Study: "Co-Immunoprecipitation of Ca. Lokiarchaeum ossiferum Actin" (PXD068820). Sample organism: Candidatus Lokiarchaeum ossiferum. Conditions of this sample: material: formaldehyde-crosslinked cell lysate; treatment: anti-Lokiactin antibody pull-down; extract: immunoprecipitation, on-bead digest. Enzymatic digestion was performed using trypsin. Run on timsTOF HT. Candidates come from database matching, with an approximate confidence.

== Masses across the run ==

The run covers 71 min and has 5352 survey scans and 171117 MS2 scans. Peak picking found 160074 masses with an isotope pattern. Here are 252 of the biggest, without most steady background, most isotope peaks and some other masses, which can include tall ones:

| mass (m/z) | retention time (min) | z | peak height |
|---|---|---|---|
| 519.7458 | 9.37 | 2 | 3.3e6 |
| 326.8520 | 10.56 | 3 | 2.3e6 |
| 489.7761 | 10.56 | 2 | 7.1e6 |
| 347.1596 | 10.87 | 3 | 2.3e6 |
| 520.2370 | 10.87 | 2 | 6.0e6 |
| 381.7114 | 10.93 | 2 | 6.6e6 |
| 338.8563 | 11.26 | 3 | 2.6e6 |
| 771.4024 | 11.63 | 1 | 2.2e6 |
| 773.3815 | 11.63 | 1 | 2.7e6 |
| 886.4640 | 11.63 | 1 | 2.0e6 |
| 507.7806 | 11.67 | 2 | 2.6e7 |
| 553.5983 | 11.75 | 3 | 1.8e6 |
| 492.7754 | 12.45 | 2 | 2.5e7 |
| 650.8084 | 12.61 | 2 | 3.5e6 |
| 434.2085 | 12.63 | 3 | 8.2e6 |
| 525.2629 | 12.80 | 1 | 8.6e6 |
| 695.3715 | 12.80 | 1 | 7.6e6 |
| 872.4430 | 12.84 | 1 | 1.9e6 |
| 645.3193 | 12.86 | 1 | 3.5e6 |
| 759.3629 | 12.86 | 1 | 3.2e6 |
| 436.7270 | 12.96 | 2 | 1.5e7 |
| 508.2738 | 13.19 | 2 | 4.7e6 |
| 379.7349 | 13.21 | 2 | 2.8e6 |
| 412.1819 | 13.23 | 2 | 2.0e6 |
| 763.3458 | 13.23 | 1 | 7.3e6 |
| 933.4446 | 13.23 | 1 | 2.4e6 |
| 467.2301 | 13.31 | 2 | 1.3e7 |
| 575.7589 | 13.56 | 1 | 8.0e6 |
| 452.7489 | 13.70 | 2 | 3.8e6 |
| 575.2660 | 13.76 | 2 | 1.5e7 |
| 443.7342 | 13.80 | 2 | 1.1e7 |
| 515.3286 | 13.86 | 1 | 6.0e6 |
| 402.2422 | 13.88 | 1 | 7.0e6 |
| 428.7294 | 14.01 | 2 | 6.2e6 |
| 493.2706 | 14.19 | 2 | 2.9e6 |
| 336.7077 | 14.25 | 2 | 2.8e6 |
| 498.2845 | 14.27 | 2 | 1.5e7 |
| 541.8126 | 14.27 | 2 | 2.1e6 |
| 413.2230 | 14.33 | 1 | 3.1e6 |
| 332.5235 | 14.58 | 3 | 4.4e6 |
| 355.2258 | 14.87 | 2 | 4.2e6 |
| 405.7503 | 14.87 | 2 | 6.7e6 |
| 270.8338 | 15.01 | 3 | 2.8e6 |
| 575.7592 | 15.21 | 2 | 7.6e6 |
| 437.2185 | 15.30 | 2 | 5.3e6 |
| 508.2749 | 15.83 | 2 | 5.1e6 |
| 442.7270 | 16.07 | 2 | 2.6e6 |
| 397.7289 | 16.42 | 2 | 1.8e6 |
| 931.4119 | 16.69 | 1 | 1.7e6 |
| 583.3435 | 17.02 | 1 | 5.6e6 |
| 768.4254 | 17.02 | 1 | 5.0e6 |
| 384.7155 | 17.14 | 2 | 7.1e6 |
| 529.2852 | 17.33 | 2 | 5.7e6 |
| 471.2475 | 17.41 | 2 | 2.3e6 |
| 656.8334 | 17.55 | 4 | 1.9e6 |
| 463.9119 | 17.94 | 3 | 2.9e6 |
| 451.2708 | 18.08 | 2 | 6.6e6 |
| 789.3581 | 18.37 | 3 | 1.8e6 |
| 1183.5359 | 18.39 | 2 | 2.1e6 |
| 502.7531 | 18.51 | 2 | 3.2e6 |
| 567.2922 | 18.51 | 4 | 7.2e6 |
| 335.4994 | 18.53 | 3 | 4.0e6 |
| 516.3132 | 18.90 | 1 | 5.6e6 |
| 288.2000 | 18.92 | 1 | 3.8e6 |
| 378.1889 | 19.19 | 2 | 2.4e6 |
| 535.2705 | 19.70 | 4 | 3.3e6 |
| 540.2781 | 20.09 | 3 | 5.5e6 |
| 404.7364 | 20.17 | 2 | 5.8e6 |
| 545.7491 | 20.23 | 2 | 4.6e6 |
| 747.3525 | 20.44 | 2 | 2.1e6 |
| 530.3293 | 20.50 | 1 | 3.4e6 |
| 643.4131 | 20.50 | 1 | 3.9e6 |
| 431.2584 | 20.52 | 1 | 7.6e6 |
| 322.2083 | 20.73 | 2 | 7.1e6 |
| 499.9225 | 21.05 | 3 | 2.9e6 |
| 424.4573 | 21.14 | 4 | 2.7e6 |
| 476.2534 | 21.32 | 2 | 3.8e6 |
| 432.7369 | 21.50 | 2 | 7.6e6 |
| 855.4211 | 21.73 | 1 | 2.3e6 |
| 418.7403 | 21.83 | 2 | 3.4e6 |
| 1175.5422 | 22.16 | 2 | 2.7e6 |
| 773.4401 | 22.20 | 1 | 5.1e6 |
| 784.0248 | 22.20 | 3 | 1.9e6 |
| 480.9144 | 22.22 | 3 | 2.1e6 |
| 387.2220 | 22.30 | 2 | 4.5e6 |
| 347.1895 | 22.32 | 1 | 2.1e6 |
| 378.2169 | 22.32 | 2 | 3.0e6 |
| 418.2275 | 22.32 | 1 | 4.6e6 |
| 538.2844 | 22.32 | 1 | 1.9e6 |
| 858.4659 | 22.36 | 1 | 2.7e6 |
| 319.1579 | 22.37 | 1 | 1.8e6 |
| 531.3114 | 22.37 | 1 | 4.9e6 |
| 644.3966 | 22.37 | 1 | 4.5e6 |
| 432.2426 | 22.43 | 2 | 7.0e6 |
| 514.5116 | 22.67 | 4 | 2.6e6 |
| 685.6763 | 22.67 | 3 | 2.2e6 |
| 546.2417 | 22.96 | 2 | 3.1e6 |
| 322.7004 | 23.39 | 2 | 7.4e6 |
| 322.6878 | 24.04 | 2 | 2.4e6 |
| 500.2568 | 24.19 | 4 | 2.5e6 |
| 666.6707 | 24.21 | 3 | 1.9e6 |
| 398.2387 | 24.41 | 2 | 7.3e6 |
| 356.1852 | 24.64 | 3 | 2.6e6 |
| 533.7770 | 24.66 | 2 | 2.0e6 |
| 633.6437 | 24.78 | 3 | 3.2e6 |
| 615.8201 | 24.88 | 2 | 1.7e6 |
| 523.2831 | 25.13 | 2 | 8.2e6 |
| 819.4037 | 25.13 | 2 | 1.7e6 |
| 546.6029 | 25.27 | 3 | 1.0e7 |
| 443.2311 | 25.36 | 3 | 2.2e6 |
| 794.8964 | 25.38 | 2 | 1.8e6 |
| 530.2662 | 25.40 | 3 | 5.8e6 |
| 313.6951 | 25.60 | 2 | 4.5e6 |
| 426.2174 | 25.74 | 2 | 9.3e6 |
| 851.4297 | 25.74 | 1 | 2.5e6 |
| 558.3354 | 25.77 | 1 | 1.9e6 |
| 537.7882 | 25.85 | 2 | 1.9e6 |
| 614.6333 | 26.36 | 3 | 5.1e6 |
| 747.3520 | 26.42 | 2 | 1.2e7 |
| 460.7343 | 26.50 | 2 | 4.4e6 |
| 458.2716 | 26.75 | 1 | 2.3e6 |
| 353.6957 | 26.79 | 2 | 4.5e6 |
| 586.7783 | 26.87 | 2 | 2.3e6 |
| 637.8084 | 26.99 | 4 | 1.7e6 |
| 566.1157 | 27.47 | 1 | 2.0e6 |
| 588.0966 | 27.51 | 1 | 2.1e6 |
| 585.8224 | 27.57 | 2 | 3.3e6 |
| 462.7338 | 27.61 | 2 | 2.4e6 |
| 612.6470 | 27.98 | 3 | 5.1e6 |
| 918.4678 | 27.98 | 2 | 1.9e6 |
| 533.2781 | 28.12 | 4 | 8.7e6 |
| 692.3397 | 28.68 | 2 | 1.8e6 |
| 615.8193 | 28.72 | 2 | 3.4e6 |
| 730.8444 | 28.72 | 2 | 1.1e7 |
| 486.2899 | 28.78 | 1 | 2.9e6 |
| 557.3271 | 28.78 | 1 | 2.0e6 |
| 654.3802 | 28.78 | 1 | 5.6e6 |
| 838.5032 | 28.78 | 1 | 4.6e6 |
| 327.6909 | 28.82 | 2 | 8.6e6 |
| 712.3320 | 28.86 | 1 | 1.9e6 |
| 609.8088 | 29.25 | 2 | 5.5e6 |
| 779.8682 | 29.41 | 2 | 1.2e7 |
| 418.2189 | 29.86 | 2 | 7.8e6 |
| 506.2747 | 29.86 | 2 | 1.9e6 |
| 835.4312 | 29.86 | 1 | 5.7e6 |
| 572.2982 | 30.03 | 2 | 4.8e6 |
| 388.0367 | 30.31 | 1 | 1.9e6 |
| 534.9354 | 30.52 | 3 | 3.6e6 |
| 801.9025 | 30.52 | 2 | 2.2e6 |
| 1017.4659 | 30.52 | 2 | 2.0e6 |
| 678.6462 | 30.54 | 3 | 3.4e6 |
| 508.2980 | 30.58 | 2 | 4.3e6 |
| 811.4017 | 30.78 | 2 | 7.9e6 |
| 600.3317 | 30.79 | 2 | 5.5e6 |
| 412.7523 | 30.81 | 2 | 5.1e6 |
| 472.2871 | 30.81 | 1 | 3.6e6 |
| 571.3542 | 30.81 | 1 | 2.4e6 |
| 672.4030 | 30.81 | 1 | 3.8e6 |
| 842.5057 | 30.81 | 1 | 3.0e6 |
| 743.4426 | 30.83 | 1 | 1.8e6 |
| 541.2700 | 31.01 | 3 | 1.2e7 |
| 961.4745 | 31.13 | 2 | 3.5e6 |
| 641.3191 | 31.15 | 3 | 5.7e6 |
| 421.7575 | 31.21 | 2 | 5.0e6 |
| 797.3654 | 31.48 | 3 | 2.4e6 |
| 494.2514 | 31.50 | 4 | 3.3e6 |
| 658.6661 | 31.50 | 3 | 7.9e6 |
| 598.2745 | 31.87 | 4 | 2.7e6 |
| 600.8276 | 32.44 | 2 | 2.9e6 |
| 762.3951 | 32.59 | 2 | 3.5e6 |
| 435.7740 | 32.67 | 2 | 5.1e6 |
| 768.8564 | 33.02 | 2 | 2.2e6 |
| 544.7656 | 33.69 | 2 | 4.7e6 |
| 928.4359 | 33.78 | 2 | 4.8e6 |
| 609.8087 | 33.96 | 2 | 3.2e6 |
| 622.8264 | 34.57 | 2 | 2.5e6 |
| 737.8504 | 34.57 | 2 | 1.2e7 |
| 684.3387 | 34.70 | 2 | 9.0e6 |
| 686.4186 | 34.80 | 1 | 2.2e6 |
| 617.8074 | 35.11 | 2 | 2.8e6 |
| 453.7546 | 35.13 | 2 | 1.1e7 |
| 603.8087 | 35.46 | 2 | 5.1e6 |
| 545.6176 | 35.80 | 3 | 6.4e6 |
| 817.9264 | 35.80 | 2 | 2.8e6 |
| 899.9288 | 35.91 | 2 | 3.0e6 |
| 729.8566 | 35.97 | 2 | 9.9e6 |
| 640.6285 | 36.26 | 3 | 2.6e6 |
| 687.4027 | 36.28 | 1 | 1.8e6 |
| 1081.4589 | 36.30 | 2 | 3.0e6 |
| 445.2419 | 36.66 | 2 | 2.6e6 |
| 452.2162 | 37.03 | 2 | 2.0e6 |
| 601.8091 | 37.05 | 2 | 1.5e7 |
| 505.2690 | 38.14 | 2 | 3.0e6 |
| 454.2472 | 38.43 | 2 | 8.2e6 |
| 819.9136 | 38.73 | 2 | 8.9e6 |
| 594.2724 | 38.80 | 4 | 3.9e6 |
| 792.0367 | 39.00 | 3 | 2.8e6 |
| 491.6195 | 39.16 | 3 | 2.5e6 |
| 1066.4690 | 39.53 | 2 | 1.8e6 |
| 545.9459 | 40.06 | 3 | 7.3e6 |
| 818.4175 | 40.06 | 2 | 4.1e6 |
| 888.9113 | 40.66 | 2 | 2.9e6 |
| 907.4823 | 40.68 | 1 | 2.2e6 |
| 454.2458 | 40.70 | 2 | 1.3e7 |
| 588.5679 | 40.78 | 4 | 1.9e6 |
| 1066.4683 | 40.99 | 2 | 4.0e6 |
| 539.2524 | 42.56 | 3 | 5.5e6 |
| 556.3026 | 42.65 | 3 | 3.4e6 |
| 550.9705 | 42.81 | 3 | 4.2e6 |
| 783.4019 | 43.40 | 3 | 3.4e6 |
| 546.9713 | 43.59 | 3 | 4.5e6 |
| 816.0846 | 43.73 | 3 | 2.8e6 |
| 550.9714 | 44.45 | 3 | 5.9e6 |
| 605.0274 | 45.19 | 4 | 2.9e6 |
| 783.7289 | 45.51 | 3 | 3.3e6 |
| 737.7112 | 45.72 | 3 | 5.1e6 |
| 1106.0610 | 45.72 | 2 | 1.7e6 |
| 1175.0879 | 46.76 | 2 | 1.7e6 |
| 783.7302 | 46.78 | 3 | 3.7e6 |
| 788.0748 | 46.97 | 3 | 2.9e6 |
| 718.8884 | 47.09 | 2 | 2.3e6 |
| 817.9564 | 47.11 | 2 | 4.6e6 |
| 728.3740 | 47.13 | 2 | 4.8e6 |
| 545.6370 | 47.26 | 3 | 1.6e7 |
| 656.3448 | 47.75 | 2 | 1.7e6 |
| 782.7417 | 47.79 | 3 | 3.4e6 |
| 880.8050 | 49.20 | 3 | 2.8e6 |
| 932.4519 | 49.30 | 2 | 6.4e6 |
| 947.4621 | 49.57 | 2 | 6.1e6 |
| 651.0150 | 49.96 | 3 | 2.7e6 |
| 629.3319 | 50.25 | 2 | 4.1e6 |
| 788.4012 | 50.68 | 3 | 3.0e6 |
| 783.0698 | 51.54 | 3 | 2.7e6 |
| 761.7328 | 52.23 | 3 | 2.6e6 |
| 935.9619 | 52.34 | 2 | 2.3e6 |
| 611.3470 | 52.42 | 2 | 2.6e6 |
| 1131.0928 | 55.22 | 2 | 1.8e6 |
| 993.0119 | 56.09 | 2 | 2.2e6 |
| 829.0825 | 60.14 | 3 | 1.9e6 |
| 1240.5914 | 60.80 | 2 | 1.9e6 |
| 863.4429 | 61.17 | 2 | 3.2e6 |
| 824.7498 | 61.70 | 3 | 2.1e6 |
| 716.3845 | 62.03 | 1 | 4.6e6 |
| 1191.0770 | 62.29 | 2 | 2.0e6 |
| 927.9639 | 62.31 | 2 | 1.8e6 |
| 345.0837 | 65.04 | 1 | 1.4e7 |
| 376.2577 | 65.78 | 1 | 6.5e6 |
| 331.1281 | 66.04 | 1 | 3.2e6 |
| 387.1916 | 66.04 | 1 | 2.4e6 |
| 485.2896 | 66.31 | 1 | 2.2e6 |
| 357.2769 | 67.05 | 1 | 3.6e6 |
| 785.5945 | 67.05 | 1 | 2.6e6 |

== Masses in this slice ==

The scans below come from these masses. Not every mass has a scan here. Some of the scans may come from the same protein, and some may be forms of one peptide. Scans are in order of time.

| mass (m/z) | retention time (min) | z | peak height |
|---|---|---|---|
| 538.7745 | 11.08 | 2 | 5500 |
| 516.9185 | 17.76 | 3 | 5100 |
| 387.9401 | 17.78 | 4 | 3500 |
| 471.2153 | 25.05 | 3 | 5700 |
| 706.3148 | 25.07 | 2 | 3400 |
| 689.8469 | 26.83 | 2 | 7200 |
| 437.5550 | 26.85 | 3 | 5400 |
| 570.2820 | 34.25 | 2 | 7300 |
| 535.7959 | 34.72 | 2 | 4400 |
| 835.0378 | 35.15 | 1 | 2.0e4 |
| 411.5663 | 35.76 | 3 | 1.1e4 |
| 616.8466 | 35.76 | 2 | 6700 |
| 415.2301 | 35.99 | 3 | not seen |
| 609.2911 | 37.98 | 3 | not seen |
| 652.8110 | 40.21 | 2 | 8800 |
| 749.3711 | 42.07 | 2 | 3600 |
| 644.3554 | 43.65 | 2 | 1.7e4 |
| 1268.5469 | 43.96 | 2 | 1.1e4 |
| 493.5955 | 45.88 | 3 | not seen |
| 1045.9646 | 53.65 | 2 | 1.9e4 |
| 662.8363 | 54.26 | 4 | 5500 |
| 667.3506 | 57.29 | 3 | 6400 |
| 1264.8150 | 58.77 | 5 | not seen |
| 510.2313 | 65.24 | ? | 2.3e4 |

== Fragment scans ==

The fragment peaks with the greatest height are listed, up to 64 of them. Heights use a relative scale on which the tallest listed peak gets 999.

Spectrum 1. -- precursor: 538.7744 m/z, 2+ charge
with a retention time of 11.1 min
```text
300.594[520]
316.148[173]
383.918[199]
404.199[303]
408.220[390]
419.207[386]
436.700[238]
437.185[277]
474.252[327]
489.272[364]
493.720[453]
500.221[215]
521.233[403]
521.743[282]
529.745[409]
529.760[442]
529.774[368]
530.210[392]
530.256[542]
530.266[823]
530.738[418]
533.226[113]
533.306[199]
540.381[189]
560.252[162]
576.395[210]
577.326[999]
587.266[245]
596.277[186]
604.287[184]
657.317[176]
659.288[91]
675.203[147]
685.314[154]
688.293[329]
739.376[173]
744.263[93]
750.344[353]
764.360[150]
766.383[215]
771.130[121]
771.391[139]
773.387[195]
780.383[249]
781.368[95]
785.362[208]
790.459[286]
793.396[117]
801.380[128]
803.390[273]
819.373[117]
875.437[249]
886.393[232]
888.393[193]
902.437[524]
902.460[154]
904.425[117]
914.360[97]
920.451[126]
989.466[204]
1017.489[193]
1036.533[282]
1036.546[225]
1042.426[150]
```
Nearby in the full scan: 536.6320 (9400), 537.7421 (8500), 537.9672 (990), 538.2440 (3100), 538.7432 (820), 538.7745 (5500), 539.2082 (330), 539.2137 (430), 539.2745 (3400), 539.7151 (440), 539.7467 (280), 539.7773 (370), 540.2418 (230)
Peak labels:
  577.326 y5
  920.451 y8
  500.221 b4
  688.293 b6
  801.380 b7
  902.437 b8
  773.387 a7
  529.774 p-H2O^2
  530.266 p-NH3^2
Peptide candidates:
* RNNDSTITR 95%
Source protein: Uncharacterized protein (NEF87_004727, A0ABY6I1I8)

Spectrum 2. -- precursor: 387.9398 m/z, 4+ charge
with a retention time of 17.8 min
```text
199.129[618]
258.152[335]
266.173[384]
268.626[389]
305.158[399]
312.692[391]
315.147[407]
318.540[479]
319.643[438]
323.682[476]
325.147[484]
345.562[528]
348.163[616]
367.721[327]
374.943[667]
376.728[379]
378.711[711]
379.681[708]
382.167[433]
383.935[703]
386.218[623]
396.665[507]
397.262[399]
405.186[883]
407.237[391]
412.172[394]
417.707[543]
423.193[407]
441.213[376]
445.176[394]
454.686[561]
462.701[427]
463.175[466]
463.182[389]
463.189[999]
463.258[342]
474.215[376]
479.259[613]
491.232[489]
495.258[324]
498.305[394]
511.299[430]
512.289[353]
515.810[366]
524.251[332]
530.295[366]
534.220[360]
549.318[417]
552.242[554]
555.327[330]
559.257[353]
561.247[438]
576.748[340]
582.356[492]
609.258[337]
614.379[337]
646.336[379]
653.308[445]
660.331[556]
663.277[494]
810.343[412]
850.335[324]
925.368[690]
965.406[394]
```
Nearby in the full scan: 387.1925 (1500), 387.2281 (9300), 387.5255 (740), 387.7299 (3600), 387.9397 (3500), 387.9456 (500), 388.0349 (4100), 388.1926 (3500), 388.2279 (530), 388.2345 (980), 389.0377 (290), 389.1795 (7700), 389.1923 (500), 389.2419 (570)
Peak labels:
  397.262 y3
  199.129 y3^2
  511.299 y4
  312.692 y5^2
  552.242 b4
  810.343 b6
  925.368 b7
  463.189 b7^2
  576.748 b9^2
  663.277 b5-H2O
  396.665 b6-H2O^2
  258.152 a2
Peptide candidates:
* ERHEEEDINHLK 90%
Source protein: Gfo/Idh/MocA family oxidoreductase (NEF87_003807, A0ABY6HVH4)

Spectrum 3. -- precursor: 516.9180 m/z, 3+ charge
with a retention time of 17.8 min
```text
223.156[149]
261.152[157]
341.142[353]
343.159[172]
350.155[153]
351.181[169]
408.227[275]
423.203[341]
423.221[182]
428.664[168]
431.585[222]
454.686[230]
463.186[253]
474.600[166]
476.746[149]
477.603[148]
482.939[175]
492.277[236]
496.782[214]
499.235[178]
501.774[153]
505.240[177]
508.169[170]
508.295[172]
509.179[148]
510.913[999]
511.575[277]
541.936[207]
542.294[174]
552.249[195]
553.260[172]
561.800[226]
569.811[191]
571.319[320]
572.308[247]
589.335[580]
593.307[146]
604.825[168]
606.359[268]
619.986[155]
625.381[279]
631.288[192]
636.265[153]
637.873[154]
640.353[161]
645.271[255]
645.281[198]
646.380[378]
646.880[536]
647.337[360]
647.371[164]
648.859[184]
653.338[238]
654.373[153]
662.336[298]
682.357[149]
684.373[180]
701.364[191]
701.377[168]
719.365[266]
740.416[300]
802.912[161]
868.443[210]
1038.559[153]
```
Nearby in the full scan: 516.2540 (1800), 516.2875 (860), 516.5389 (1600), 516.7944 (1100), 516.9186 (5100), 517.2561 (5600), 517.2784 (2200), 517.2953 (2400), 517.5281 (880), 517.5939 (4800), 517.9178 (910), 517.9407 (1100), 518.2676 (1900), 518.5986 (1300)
Peak labels:
  868.443 y7
  423.203 b3
  552.249 b4
  341.142 b5^2
  463.186 b7^2
  645.281 b10^2
  636.265 b10-H2O^2
  510.913 p-H2O^3
Peptide candidates:
* ERHEEEDINHLK 90%
Source protein: Gfo/Idh/MocA family oxidoreductase (NEF87_003807, A0ABY6HVH4)

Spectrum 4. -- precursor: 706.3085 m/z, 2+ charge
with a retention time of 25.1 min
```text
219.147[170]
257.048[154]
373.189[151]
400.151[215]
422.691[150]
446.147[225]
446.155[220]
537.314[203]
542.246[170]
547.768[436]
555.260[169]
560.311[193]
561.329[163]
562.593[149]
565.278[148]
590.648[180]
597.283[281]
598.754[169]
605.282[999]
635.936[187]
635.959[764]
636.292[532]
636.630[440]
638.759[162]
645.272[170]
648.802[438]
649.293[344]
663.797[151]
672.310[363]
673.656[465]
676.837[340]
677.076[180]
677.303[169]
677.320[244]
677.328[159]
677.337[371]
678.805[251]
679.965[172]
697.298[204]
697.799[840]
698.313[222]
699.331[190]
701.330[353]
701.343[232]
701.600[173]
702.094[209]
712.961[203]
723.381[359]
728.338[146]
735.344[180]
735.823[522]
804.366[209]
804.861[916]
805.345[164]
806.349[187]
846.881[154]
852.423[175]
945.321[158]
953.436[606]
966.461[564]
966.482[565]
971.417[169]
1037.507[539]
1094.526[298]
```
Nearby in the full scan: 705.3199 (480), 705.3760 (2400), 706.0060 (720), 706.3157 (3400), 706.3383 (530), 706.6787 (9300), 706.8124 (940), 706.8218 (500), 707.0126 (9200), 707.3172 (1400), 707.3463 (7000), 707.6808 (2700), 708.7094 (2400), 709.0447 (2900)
Peak labels:
  560.311 y4
  723.381 y5
  852.423 y6
  966.461 y7
  1037.507 y8
  1094.526 y9
  547.768 y9^2
  605.282 y10^2
  648.802 y11^2
  446.155 b5
  697.298 p-H2O^2
  697.799 p-NH3^2
Peptide candidates:
* DSDGANEYYLHK 99%
Source protein: Gfo/Idh/MocA family oxidoreductase (NEF87_003807, A0ABY6HVH4)

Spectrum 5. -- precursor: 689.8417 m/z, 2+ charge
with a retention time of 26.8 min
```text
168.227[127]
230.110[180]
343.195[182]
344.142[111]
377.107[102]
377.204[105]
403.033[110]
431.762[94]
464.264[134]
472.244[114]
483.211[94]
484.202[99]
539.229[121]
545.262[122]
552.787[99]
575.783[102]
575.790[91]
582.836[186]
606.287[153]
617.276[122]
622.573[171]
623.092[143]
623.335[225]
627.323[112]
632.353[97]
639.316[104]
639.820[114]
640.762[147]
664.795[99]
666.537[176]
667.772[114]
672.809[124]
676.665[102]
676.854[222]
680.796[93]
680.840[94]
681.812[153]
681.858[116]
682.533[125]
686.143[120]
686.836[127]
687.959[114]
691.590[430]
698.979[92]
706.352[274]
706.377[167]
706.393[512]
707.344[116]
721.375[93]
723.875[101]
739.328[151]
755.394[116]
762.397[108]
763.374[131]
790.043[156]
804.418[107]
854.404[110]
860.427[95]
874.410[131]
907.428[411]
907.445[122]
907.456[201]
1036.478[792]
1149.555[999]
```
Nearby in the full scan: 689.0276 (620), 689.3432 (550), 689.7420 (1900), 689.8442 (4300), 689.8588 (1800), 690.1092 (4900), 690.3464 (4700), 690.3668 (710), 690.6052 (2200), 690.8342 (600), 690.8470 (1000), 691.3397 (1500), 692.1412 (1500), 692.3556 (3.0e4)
Peak labels:
  377.204 y3
  907.445 y8
  1036.478 y9
  1149.555 y10
  639.316 y11^2
  230.110 b2
  343.195 b3
  472.244 b4
  755.394 b7-H2O
  680.840 p-H2O^2
  639.820 y11^2 M+1
Peptide candidates:
* TQIESTLNDTEK 90%
Source protein: Protein pelota homolog (pelA, A0ABY6HR52)

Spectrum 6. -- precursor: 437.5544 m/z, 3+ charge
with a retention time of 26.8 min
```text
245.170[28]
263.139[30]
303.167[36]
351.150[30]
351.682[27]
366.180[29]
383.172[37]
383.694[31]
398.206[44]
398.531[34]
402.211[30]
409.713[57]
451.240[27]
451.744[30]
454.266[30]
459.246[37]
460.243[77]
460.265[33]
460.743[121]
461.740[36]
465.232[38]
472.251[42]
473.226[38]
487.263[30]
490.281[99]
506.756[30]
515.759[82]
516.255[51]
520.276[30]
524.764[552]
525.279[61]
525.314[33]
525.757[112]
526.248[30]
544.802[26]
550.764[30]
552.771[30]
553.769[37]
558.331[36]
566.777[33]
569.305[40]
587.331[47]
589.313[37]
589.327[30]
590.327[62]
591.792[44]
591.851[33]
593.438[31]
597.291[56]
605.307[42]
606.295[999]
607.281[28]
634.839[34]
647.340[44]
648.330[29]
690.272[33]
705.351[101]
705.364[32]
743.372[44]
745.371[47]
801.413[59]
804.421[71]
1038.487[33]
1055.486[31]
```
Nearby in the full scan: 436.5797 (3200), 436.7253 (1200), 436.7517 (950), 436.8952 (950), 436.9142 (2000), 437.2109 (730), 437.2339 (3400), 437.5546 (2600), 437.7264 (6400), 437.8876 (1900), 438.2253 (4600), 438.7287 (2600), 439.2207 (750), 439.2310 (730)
Peak labels:
  490.281 y4
  605.307 y5
  460.243 y8^2
  524.764 y9^2
  606.295 y10^2
  263.139 b2
  451.240 y8-H2O^2
  515.759 y9-H2O^2
  516.255 y9-NH3^2
  597.291 y10-H2O^2
  451.744 y8-H2O^2 M+1
Peptide candidates:
* VYETGRDMLAR 99%
Source protein: Glutamyl-tRNA(Gln) amidotransferase subunit D (gatD, A0ABY6HUC2)

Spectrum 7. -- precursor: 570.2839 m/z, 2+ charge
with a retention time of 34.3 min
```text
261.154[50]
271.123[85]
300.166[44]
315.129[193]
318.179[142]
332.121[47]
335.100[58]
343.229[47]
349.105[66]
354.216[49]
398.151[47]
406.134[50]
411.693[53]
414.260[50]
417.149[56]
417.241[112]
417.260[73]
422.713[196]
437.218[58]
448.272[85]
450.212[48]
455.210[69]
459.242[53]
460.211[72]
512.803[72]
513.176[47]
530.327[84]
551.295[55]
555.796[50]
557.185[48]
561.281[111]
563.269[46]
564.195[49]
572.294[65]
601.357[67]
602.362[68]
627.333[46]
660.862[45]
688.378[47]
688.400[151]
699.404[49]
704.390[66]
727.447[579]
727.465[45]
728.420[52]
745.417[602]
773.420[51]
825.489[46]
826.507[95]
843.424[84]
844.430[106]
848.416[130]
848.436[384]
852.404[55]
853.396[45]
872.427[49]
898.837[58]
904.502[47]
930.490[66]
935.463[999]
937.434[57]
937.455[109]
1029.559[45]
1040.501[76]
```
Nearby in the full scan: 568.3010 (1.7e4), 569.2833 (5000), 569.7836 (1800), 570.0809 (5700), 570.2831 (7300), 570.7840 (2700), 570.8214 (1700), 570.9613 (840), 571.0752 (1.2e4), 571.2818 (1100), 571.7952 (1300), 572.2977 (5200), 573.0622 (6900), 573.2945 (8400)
Peak labels:
  261.154 y3
  318.179 y4
  417.241 y5
  530.327 y6
  601.357 y7
  688.400 y8
  745.417 y9
  848.436 y10
  935.463 y11
  300.166 y4-H2O
  561.281 p-H2O^2
  335.100 internal SCGS
Peptide candidates:
* GFSCGSAIVGGGK 99%

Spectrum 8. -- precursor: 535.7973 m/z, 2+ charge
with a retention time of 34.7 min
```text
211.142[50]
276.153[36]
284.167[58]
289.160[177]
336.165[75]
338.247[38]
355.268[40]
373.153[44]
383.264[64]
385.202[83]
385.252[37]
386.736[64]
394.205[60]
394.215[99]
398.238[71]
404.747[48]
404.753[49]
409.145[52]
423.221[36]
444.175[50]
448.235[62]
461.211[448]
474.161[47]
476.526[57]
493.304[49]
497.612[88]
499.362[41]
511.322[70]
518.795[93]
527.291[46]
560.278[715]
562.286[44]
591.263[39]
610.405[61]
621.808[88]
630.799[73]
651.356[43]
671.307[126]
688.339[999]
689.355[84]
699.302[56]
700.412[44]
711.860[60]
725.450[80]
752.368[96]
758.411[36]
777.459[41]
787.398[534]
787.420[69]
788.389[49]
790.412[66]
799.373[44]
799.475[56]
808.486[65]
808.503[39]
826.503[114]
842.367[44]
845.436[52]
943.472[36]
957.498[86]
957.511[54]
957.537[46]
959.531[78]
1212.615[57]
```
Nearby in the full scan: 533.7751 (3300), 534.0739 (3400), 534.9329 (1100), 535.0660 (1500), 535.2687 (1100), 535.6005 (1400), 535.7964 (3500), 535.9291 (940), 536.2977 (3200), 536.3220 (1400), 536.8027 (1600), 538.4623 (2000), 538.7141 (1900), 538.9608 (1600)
Peak labels:
  289.160 y2
  461.211 y4
  560.278 y5
  688.339 y6
  787.398 y7
  394.205 y7^2
  957.511 y9
  383.264 b4
  511.322 b5
  444.175 y4-NH3
  671.307 y6-NH3
  385.202 y7-H2O^2
  493.304 b5-H2O
  355.268 a4
  527.291 p-NH3^2
  398.238 internal GLVQ
Peptide candidates:
* LGLVQVGDNR 99%
Source protein: Ferredoxin-type protein NapF (NEF87_004056, A0ABY6HW74)

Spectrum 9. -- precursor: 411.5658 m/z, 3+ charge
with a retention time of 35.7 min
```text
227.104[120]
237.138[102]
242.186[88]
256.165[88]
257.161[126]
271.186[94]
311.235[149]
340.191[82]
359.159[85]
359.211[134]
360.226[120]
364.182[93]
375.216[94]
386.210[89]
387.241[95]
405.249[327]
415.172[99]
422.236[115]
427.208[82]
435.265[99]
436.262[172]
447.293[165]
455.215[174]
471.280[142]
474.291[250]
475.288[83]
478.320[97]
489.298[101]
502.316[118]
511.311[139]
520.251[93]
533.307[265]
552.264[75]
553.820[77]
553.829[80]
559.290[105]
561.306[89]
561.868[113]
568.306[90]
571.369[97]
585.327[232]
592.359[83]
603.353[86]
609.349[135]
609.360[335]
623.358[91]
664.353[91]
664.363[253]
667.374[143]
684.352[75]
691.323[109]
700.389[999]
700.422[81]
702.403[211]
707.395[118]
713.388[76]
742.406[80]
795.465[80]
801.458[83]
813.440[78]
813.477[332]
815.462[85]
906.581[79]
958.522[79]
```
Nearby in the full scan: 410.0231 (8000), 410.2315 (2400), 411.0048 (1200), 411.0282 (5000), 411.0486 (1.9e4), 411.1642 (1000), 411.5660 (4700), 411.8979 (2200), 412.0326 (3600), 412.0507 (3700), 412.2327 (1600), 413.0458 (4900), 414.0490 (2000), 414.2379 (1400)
Peak labels:
  474.291 y4
  700.389 y6
  813.477 y7
  471.280 y8^2
  533.307 b5
  585.327 y5-H2O
  795.465 y7-H2O
  405.249 internal YKL
  455.215 internal PEVE
Peptide candidates:
* GAYKLPEVEVK 90%
Source protein: Glutamyl-tRNA(Gln) amidotransferase subunit D (gatD, A0ABY6HUC2)

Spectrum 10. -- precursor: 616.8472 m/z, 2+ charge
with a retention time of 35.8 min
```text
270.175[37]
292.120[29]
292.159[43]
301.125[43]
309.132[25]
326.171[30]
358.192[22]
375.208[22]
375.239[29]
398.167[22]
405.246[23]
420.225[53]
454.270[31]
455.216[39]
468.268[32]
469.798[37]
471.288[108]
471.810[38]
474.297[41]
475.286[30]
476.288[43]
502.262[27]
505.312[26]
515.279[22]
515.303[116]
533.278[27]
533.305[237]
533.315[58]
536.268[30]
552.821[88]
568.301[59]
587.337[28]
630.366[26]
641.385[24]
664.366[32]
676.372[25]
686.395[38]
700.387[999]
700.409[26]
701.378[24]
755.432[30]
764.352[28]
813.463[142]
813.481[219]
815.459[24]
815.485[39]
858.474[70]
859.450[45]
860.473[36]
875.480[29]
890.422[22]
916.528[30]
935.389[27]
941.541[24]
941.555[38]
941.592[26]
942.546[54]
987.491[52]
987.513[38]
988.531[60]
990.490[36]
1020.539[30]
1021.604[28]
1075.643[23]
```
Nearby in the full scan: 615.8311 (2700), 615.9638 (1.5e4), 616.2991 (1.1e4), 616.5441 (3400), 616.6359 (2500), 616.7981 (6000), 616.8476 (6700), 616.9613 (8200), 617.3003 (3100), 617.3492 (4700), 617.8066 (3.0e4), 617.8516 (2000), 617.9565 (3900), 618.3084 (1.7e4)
Same neutral mass as scan 9, in a different charge state and at about the same time. The peaks in common include scan 9's b5, y4, y6, y7 and y8^2.
Peak labels:
  474.297 y4
  700.387 y6
  813.463 y7
  941.555 y8
  471.288 y8^2
  552.821 y9^2
  420.225 b4
  533.305 b5
  630.366 b6
  858.474 b8
  987.513 b9
  358.192 y3-NH3
  515.303 b5-H2O
  505.312 a5
  326.171 internal PEV
  455.216 internal PEVE
  476.288 internal AYKL
Peptide candidates:
* GAYKLPEVEVK 99%
Source protein: Glutamyl-tRNA(Gln) amidotransferase subunit D (gatD, A0ABY6HUC2)

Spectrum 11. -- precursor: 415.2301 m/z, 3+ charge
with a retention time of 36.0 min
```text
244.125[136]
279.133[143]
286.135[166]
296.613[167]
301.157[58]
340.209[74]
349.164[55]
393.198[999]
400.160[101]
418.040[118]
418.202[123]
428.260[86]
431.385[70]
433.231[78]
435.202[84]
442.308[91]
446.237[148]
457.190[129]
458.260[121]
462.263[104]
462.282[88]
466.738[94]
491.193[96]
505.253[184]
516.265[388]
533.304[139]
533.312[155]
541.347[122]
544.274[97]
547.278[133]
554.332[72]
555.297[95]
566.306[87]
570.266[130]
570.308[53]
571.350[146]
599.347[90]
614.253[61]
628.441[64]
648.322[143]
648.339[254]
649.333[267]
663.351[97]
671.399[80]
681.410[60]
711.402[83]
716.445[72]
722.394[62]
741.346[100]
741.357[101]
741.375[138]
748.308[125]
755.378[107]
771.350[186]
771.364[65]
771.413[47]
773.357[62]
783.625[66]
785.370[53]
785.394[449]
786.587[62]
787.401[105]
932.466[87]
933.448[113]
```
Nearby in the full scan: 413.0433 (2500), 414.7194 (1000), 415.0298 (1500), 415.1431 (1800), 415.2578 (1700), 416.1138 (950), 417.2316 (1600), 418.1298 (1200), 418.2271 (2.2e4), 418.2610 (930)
Peak labels:
  462.263 y4
  533.304 y5
  648.339 y6
  785.394 y7
  393.198 y7^2
  932.466 y8
  466.738 y8^2
  516.265 y9^2
  400.160 internal FHD
Peptide candidates:
* LVVFHDASLSR 99%
Source protein: GP-PDE domain-containing protein (NEF87_000554, A0ABY6HNZ6)

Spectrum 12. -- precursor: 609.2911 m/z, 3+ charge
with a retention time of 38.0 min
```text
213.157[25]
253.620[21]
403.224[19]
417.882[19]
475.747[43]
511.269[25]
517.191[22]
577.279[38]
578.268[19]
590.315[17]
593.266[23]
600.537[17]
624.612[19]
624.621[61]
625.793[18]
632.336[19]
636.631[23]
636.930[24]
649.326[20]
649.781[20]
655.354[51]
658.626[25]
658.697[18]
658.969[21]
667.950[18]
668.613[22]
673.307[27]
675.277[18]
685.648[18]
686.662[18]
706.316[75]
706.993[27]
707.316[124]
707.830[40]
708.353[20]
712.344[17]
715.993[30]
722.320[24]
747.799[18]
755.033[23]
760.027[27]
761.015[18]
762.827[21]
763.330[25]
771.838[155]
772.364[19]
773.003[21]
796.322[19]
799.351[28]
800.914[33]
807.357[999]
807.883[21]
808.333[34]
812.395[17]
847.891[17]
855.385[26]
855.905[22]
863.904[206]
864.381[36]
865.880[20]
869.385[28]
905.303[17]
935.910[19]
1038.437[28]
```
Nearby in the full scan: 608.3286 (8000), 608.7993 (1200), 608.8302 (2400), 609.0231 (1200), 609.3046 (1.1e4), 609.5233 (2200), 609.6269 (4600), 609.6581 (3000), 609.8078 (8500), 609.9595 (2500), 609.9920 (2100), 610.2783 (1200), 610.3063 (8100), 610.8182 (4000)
Peak labels:
  253.620 y4^2
  577.279 y5
  706.316 y6
  869.385 y7
  707.316 y11^2
  771.838 y12^2
  807.357 y13^2
  863.904 y14^2
  213.157 b2
  762.827 y12-H2O^2
  763.330 y12-NH3^2
  855.385 y14-NH3^2
  812.395 b7-NH3
Peptide candidates:
* VLAEMREQYEAMAER 99%

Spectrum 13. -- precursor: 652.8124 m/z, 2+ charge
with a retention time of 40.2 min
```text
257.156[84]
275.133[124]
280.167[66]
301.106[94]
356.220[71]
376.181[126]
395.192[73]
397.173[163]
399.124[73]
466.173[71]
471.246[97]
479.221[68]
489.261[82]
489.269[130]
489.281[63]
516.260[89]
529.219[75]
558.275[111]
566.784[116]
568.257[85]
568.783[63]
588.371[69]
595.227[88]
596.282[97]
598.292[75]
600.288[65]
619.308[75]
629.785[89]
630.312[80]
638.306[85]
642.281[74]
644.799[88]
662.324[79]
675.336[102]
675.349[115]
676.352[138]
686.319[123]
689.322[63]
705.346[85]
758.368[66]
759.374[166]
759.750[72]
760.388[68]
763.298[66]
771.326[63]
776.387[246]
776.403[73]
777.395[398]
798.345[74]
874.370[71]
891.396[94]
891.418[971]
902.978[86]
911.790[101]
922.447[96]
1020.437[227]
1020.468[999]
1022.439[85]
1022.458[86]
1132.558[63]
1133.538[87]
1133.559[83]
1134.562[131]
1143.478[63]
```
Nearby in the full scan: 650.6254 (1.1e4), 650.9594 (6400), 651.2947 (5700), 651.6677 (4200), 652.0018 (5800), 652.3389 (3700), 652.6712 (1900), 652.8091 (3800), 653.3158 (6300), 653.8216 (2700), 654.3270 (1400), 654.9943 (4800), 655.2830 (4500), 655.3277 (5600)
Peak labels:
  376.181 y3
  489.269 y4
  675.349 y5
  776.387 y6
  891.418 y7
  1020.468 y8
  1133.538 y9
  529.219 b5
  759.374 y6-NH3
  558.275 y9-H2O^2
  397.173 b4-NH3
  798.345 b7-H2O
  257.156 a3
Peptide candidates:
* GNIEDTWLNDK 99%
Source protein: Glutamyl-tRNA(Gln) amidotransferase subunit D (gatD, A0ABY6HUC2)

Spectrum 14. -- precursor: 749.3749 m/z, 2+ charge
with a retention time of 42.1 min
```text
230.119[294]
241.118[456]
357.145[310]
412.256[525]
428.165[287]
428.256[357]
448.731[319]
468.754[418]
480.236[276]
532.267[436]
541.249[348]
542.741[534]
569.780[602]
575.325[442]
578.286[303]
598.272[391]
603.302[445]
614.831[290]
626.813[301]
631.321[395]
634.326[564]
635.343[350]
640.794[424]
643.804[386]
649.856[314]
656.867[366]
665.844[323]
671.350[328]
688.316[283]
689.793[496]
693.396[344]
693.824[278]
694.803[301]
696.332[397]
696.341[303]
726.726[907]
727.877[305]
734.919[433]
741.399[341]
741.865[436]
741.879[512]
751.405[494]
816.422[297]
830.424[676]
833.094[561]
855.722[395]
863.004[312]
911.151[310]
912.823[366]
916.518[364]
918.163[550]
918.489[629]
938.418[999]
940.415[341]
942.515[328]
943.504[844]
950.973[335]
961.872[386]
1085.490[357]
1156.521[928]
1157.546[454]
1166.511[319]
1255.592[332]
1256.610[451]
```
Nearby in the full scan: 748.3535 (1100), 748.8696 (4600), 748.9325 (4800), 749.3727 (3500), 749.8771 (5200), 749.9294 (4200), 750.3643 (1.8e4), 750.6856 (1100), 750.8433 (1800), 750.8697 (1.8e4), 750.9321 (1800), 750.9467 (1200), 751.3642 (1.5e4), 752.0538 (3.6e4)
Peak labels:
  532.267 y5
  938.418 y8
  1085.490 y9
  1156.521 y10
  412.256 b4
Peptide candidates:
* LNIAFQYDAQEGK via the M+1 peak 75%
Source protein: Uncharacterized protein (NEF87_004727, A0ABY6I1I8), if the peptide is right

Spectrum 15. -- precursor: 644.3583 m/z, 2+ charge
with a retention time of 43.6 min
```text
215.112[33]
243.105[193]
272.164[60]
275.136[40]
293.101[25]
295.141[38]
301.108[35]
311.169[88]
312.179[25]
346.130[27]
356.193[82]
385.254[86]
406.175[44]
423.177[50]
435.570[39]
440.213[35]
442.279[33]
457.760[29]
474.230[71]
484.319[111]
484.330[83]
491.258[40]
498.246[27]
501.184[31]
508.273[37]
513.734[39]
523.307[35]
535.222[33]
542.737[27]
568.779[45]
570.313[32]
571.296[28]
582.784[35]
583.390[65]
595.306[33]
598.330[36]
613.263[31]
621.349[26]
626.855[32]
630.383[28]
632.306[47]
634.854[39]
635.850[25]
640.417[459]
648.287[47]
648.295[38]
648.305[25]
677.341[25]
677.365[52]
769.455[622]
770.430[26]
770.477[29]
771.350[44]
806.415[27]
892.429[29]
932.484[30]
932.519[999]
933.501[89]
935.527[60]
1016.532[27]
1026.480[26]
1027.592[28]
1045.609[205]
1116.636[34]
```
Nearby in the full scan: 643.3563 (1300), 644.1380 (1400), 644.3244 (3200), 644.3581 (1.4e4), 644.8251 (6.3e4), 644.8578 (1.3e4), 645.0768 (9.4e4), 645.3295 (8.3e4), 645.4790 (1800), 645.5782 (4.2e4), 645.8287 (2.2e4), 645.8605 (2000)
Peak labels:
  385.254 y3
  484.319 y4
  583.390 y5
  640.417 y6
  769.455 y7
  932.519 y8
  1045.609 y9
  523.307 y9^2
  1116.636 y10
  243.105 b3
  356.193 b4
  648.295 b6
  1016.532 b10
  457.760 y8-H2O^2
  1027.592 y9-H2O
  215.112 a3
  635.850 p-NH3^2
Peptide candidates:
* GNAIYEGVVLPR 99%
Source protein: Glutamyl-tRNA(Gln) amidotransferase subunit D (gatD, A0ABY6HUC2)

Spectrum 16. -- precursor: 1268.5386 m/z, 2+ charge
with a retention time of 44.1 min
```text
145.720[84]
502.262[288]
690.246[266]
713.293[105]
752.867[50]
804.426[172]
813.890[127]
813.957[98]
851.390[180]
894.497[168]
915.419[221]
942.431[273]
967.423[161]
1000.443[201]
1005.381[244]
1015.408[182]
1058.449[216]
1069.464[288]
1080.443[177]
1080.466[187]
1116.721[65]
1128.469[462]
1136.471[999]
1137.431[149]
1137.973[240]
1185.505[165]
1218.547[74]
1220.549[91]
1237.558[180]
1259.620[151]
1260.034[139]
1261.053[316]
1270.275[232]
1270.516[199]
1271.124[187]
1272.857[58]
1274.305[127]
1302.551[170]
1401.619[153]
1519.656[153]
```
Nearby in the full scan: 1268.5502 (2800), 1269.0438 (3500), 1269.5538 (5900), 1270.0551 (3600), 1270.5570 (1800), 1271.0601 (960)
Peak labels: -
Peptide candidates: no reliable match

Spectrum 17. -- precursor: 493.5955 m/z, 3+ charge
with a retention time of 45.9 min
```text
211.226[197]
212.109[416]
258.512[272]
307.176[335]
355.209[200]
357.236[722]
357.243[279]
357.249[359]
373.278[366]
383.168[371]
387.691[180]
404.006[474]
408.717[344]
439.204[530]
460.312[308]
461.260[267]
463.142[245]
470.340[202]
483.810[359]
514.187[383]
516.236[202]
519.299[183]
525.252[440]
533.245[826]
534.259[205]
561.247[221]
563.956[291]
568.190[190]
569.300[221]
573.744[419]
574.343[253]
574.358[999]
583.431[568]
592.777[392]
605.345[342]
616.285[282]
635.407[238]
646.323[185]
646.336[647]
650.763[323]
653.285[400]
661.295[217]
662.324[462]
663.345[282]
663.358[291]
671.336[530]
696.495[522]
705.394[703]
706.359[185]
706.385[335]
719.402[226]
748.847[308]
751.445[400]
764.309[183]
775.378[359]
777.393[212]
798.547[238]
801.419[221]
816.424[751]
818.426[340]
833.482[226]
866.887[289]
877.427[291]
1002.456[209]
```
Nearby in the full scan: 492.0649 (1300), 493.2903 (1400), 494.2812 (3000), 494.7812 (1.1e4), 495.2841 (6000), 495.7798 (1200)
Peak labels:
  373.278 y3
  460.312 y4
  574.358 y5
  705.394 y6
  533.245 b5
  646.336 b6
  387.691 b7^2
  816.424 y7-NH3
  408.717 y7-NH3^2
  1002.456 b9-NH3
Peptide candidates:
* GRFGDLQMNSLLK 99%
Source protein: N-acetyltransferase domain-containing protein (NEF87_003147, A0ABY6HTL0)

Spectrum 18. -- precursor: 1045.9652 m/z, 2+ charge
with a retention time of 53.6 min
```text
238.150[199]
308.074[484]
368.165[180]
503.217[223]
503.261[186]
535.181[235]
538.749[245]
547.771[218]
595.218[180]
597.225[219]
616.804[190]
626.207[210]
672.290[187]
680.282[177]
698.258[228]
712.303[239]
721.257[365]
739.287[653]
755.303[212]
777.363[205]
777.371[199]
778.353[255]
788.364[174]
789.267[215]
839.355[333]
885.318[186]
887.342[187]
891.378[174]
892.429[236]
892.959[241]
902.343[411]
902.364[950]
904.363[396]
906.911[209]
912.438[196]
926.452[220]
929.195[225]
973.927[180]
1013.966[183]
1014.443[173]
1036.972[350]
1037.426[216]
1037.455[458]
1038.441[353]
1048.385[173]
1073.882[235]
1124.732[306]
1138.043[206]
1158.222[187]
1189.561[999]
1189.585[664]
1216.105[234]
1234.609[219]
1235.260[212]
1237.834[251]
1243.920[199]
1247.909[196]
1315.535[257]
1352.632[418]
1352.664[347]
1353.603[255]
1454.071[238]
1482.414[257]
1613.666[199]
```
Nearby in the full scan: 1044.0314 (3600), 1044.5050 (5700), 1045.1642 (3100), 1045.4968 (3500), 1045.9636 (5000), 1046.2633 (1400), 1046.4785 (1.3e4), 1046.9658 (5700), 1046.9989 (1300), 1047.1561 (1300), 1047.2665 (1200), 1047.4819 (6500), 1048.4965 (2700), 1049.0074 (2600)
Peak labels:
  777.371 y6
  1189.585 y10
  1352.632 y11
  892.429 y15^2
  308.074 b2
  739.287 b6
  902.364 b7
  885.318 b7-NH3
  1013.966 p-CH4SO^2
  1036.972 p-H2O^2
  1037.455 p-NH3^2
Peptide candidates:
* C(cam)M(ox)INGFYPSDISVEWEK 30%

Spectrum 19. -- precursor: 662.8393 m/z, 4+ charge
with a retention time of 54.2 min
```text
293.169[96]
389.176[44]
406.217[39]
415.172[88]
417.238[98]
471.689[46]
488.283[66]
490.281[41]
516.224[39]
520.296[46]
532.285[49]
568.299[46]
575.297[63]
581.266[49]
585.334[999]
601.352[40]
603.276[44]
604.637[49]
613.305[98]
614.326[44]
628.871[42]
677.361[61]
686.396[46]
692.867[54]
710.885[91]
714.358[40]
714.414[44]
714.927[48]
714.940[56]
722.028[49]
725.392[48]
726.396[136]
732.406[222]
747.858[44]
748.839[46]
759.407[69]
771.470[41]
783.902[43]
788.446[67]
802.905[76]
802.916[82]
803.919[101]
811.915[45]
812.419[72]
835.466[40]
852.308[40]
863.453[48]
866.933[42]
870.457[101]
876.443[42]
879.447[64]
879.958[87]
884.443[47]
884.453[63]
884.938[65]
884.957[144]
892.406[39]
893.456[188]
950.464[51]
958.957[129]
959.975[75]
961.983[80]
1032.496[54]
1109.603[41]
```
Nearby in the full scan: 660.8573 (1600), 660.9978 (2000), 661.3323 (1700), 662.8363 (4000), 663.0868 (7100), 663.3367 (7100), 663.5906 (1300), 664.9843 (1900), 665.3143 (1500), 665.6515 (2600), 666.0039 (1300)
Peak labels:
  417.238 y3
  488.283 y4
  585.334 y5
  293.169 y5^2
  732.406 y6
  863.453 y7
  803.919 y14^2
  961.983 y18^2
  415.172 b4
  613.305 b6
  726.396 b7
  884.453 b9
  811.915 b17^2
  893.456 b18^2
  958.957 b19^2
  1032.496 b20^2
  568.299 y5-NH3
  759.407 b16-H2O^2
  802.916 b17-H2O^2
  884.443 b18-H2O^2
  812.419 b17^2 M+1
  884.938 b18-H2O^2 M+1
Peptide candidates:
* GYHGVVITGTGLGHVSSYMFPALER 90%
Source protein: Glutamyl-tRNA(Gln) amidotransferase subunit D (gatD, A0ABY6HUC2)

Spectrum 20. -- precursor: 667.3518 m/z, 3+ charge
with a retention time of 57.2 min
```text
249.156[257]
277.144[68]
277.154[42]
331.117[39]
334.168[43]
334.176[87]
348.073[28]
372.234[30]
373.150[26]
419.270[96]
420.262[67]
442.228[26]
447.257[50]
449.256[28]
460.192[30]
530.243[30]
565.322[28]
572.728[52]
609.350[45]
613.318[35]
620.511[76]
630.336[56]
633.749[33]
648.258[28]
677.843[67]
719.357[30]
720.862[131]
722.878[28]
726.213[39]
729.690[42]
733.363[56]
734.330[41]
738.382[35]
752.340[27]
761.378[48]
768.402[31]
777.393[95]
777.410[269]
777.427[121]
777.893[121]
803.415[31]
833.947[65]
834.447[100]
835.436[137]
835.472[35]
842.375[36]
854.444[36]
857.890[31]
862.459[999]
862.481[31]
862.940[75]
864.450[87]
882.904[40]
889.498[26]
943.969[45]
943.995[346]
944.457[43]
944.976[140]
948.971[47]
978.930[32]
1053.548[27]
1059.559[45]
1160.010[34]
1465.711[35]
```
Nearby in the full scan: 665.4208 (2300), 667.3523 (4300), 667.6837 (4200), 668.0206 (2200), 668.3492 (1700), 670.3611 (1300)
Peak labels:
  609.350 y4
  738.382 y5
  835.436 y6
  720.862 y11^2
  777.410 y12^2
  833.947 y13^2
  862.459 y14^2
  943.995 y15^2
  277.154 b2
  334.176 b3
  447.257 b4
  777.893 b13^2
  768.402 y12-H2O^2
  249.156 a2
  834.447 y13^2 M+1
Peptide candidates:
* IYGILSENFKPEYWIK 99%
Source protein: Glutamyl-tRNA(Gln) amidotransferase subunit D (gatD, A0ABY6HUC2)

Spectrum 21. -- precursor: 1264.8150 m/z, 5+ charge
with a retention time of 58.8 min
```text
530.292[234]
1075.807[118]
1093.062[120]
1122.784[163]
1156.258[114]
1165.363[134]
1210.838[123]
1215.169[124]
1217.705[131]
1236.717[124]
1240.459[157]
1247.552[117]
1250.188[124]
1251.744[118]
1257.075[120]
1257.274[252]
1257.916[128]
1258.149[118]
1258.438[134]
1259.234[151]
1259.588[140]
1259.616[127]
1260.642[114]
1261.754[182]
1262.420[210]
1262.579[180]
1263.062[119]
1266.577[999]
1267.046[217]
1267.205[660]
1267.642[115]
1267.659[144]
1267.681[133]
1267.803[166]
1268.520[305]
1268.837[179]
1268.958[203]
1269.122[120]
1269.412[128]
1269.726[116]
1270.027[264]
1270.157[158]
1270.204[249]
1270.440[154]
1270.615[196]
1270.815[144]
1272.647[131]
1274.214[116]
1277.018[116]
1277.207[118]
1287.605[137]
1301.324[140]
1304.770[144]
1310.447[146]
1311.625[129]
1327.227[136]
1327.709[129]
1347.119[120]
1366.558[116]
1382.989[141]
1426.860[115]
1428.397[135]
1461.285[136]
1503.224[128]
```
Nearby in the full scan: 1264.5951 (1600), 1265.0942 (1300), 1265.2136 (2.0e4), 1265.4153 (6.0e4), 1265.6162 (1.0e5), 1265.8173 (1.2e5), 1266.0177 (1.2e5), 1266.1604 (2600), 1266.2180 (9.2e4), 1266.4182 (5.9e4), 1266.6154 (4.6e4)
Peak labels: -
Peptide candidates: unknown

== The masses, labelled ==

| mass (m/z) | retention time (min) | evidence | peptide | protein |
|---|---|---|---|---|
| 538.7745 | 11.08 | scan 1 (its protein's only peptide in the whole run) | RNNDSTITR | Uncharacterized protein (A0ABY6I1I8) (rests on one peptide) |
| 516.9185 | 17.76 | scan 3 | ERHEEEDINHLK | Gfo/Idh/MocA family oxidoreductase (A0ABY6HVH4) |
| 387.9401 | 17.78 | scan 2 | ERHEEEDINHLK | Gfo/Idh/MocA family oxidoreductase (A0ABY6HVH4) |
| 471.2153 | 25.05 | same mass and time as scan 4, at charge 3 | DSDGANEYYLHK | Gfo/Idh/MocA family oxidoreductase (A0ABY6HVH4) |
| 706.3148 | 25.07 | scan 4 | DSDGANEYYLHK | Gfo/Idh/MocA family oxidoreductase (A0ABY6HVH4) |
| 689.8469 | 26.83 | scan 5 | TQIESTLNDTEK | pelA |
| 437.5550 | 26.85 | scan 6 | VYETGRDMLAR | gatD |
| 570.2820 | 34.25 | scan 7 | GFSCGSAIVGGGK | - |
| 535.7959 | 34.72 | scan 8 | LGLVQVGDNR | Ferredoxin-type protein NapF (A0ABY6HW74) |
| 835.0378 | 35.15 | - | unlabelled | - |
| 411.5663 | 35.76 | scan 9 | GAYKLPEVEVK | gatD |
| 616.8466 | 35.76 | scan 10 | GAYKLPEVEVK | gatD |
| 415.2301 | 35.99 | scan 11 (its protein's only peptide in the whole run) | LVVFHDASLSR | GP-PDE domain-containing protein (A0ABY6HNZ6) (rests on one peptide) |
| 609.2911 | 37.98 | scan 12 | VLAEMREQYEAMAER | - |
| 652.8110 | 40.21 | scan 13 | GNIEDTWLNDK | gatD |
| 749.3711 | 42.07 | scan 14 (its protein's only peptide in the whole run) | LNIAFQYDAQEGK via the M+1 peak (uncertain) | Uncharacterized protein (A0ABY6I1I8), if the peptide is right (rests on one peptide) |
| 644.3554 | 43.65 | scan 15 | GNAIYEGVVLPR | gatD |
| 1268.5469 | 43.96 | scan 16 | unlabelled | - |
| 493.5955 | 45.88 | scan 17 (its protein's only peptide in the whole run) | GRFGDLQMNSLLK | N-acetyltransferase domain-containing protein (A0ABY6HTL0) (rests on one peptide) |
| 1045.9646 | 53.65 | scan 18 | C(cam)M(ox)INGFYPSDISVEWEK (only a guess) | - |
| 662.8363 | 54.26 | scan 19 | GYHGVVITGTGLGHVSSYMFPALER | gatD |
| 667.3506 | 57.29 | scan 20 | IYGILSENFKPEYWIK | gatD |
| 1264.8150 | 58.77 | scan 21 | unlabelled | - |
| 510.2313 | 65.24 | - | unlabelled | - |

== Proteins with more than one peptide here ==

- Scans 2, 3 and 4: 2 peptides of Gfo/Idh/MocA family oxidoreductase (NEF87_003807, A0ABY6HVH4). These scans cover residues 64-75 and 249-260 of its 443 residues.
- Scans 6, 9, 10, 13, 15, 19 and 20: 6 peptides of Glutamyl-tRNA(Gln) amidotransferase subunit D (gatD, A0ABY6HUC2). These scans cover residues 38-49, 86-96, 151-166, 304-314, 340-364 and 387-397 of its 475 residues.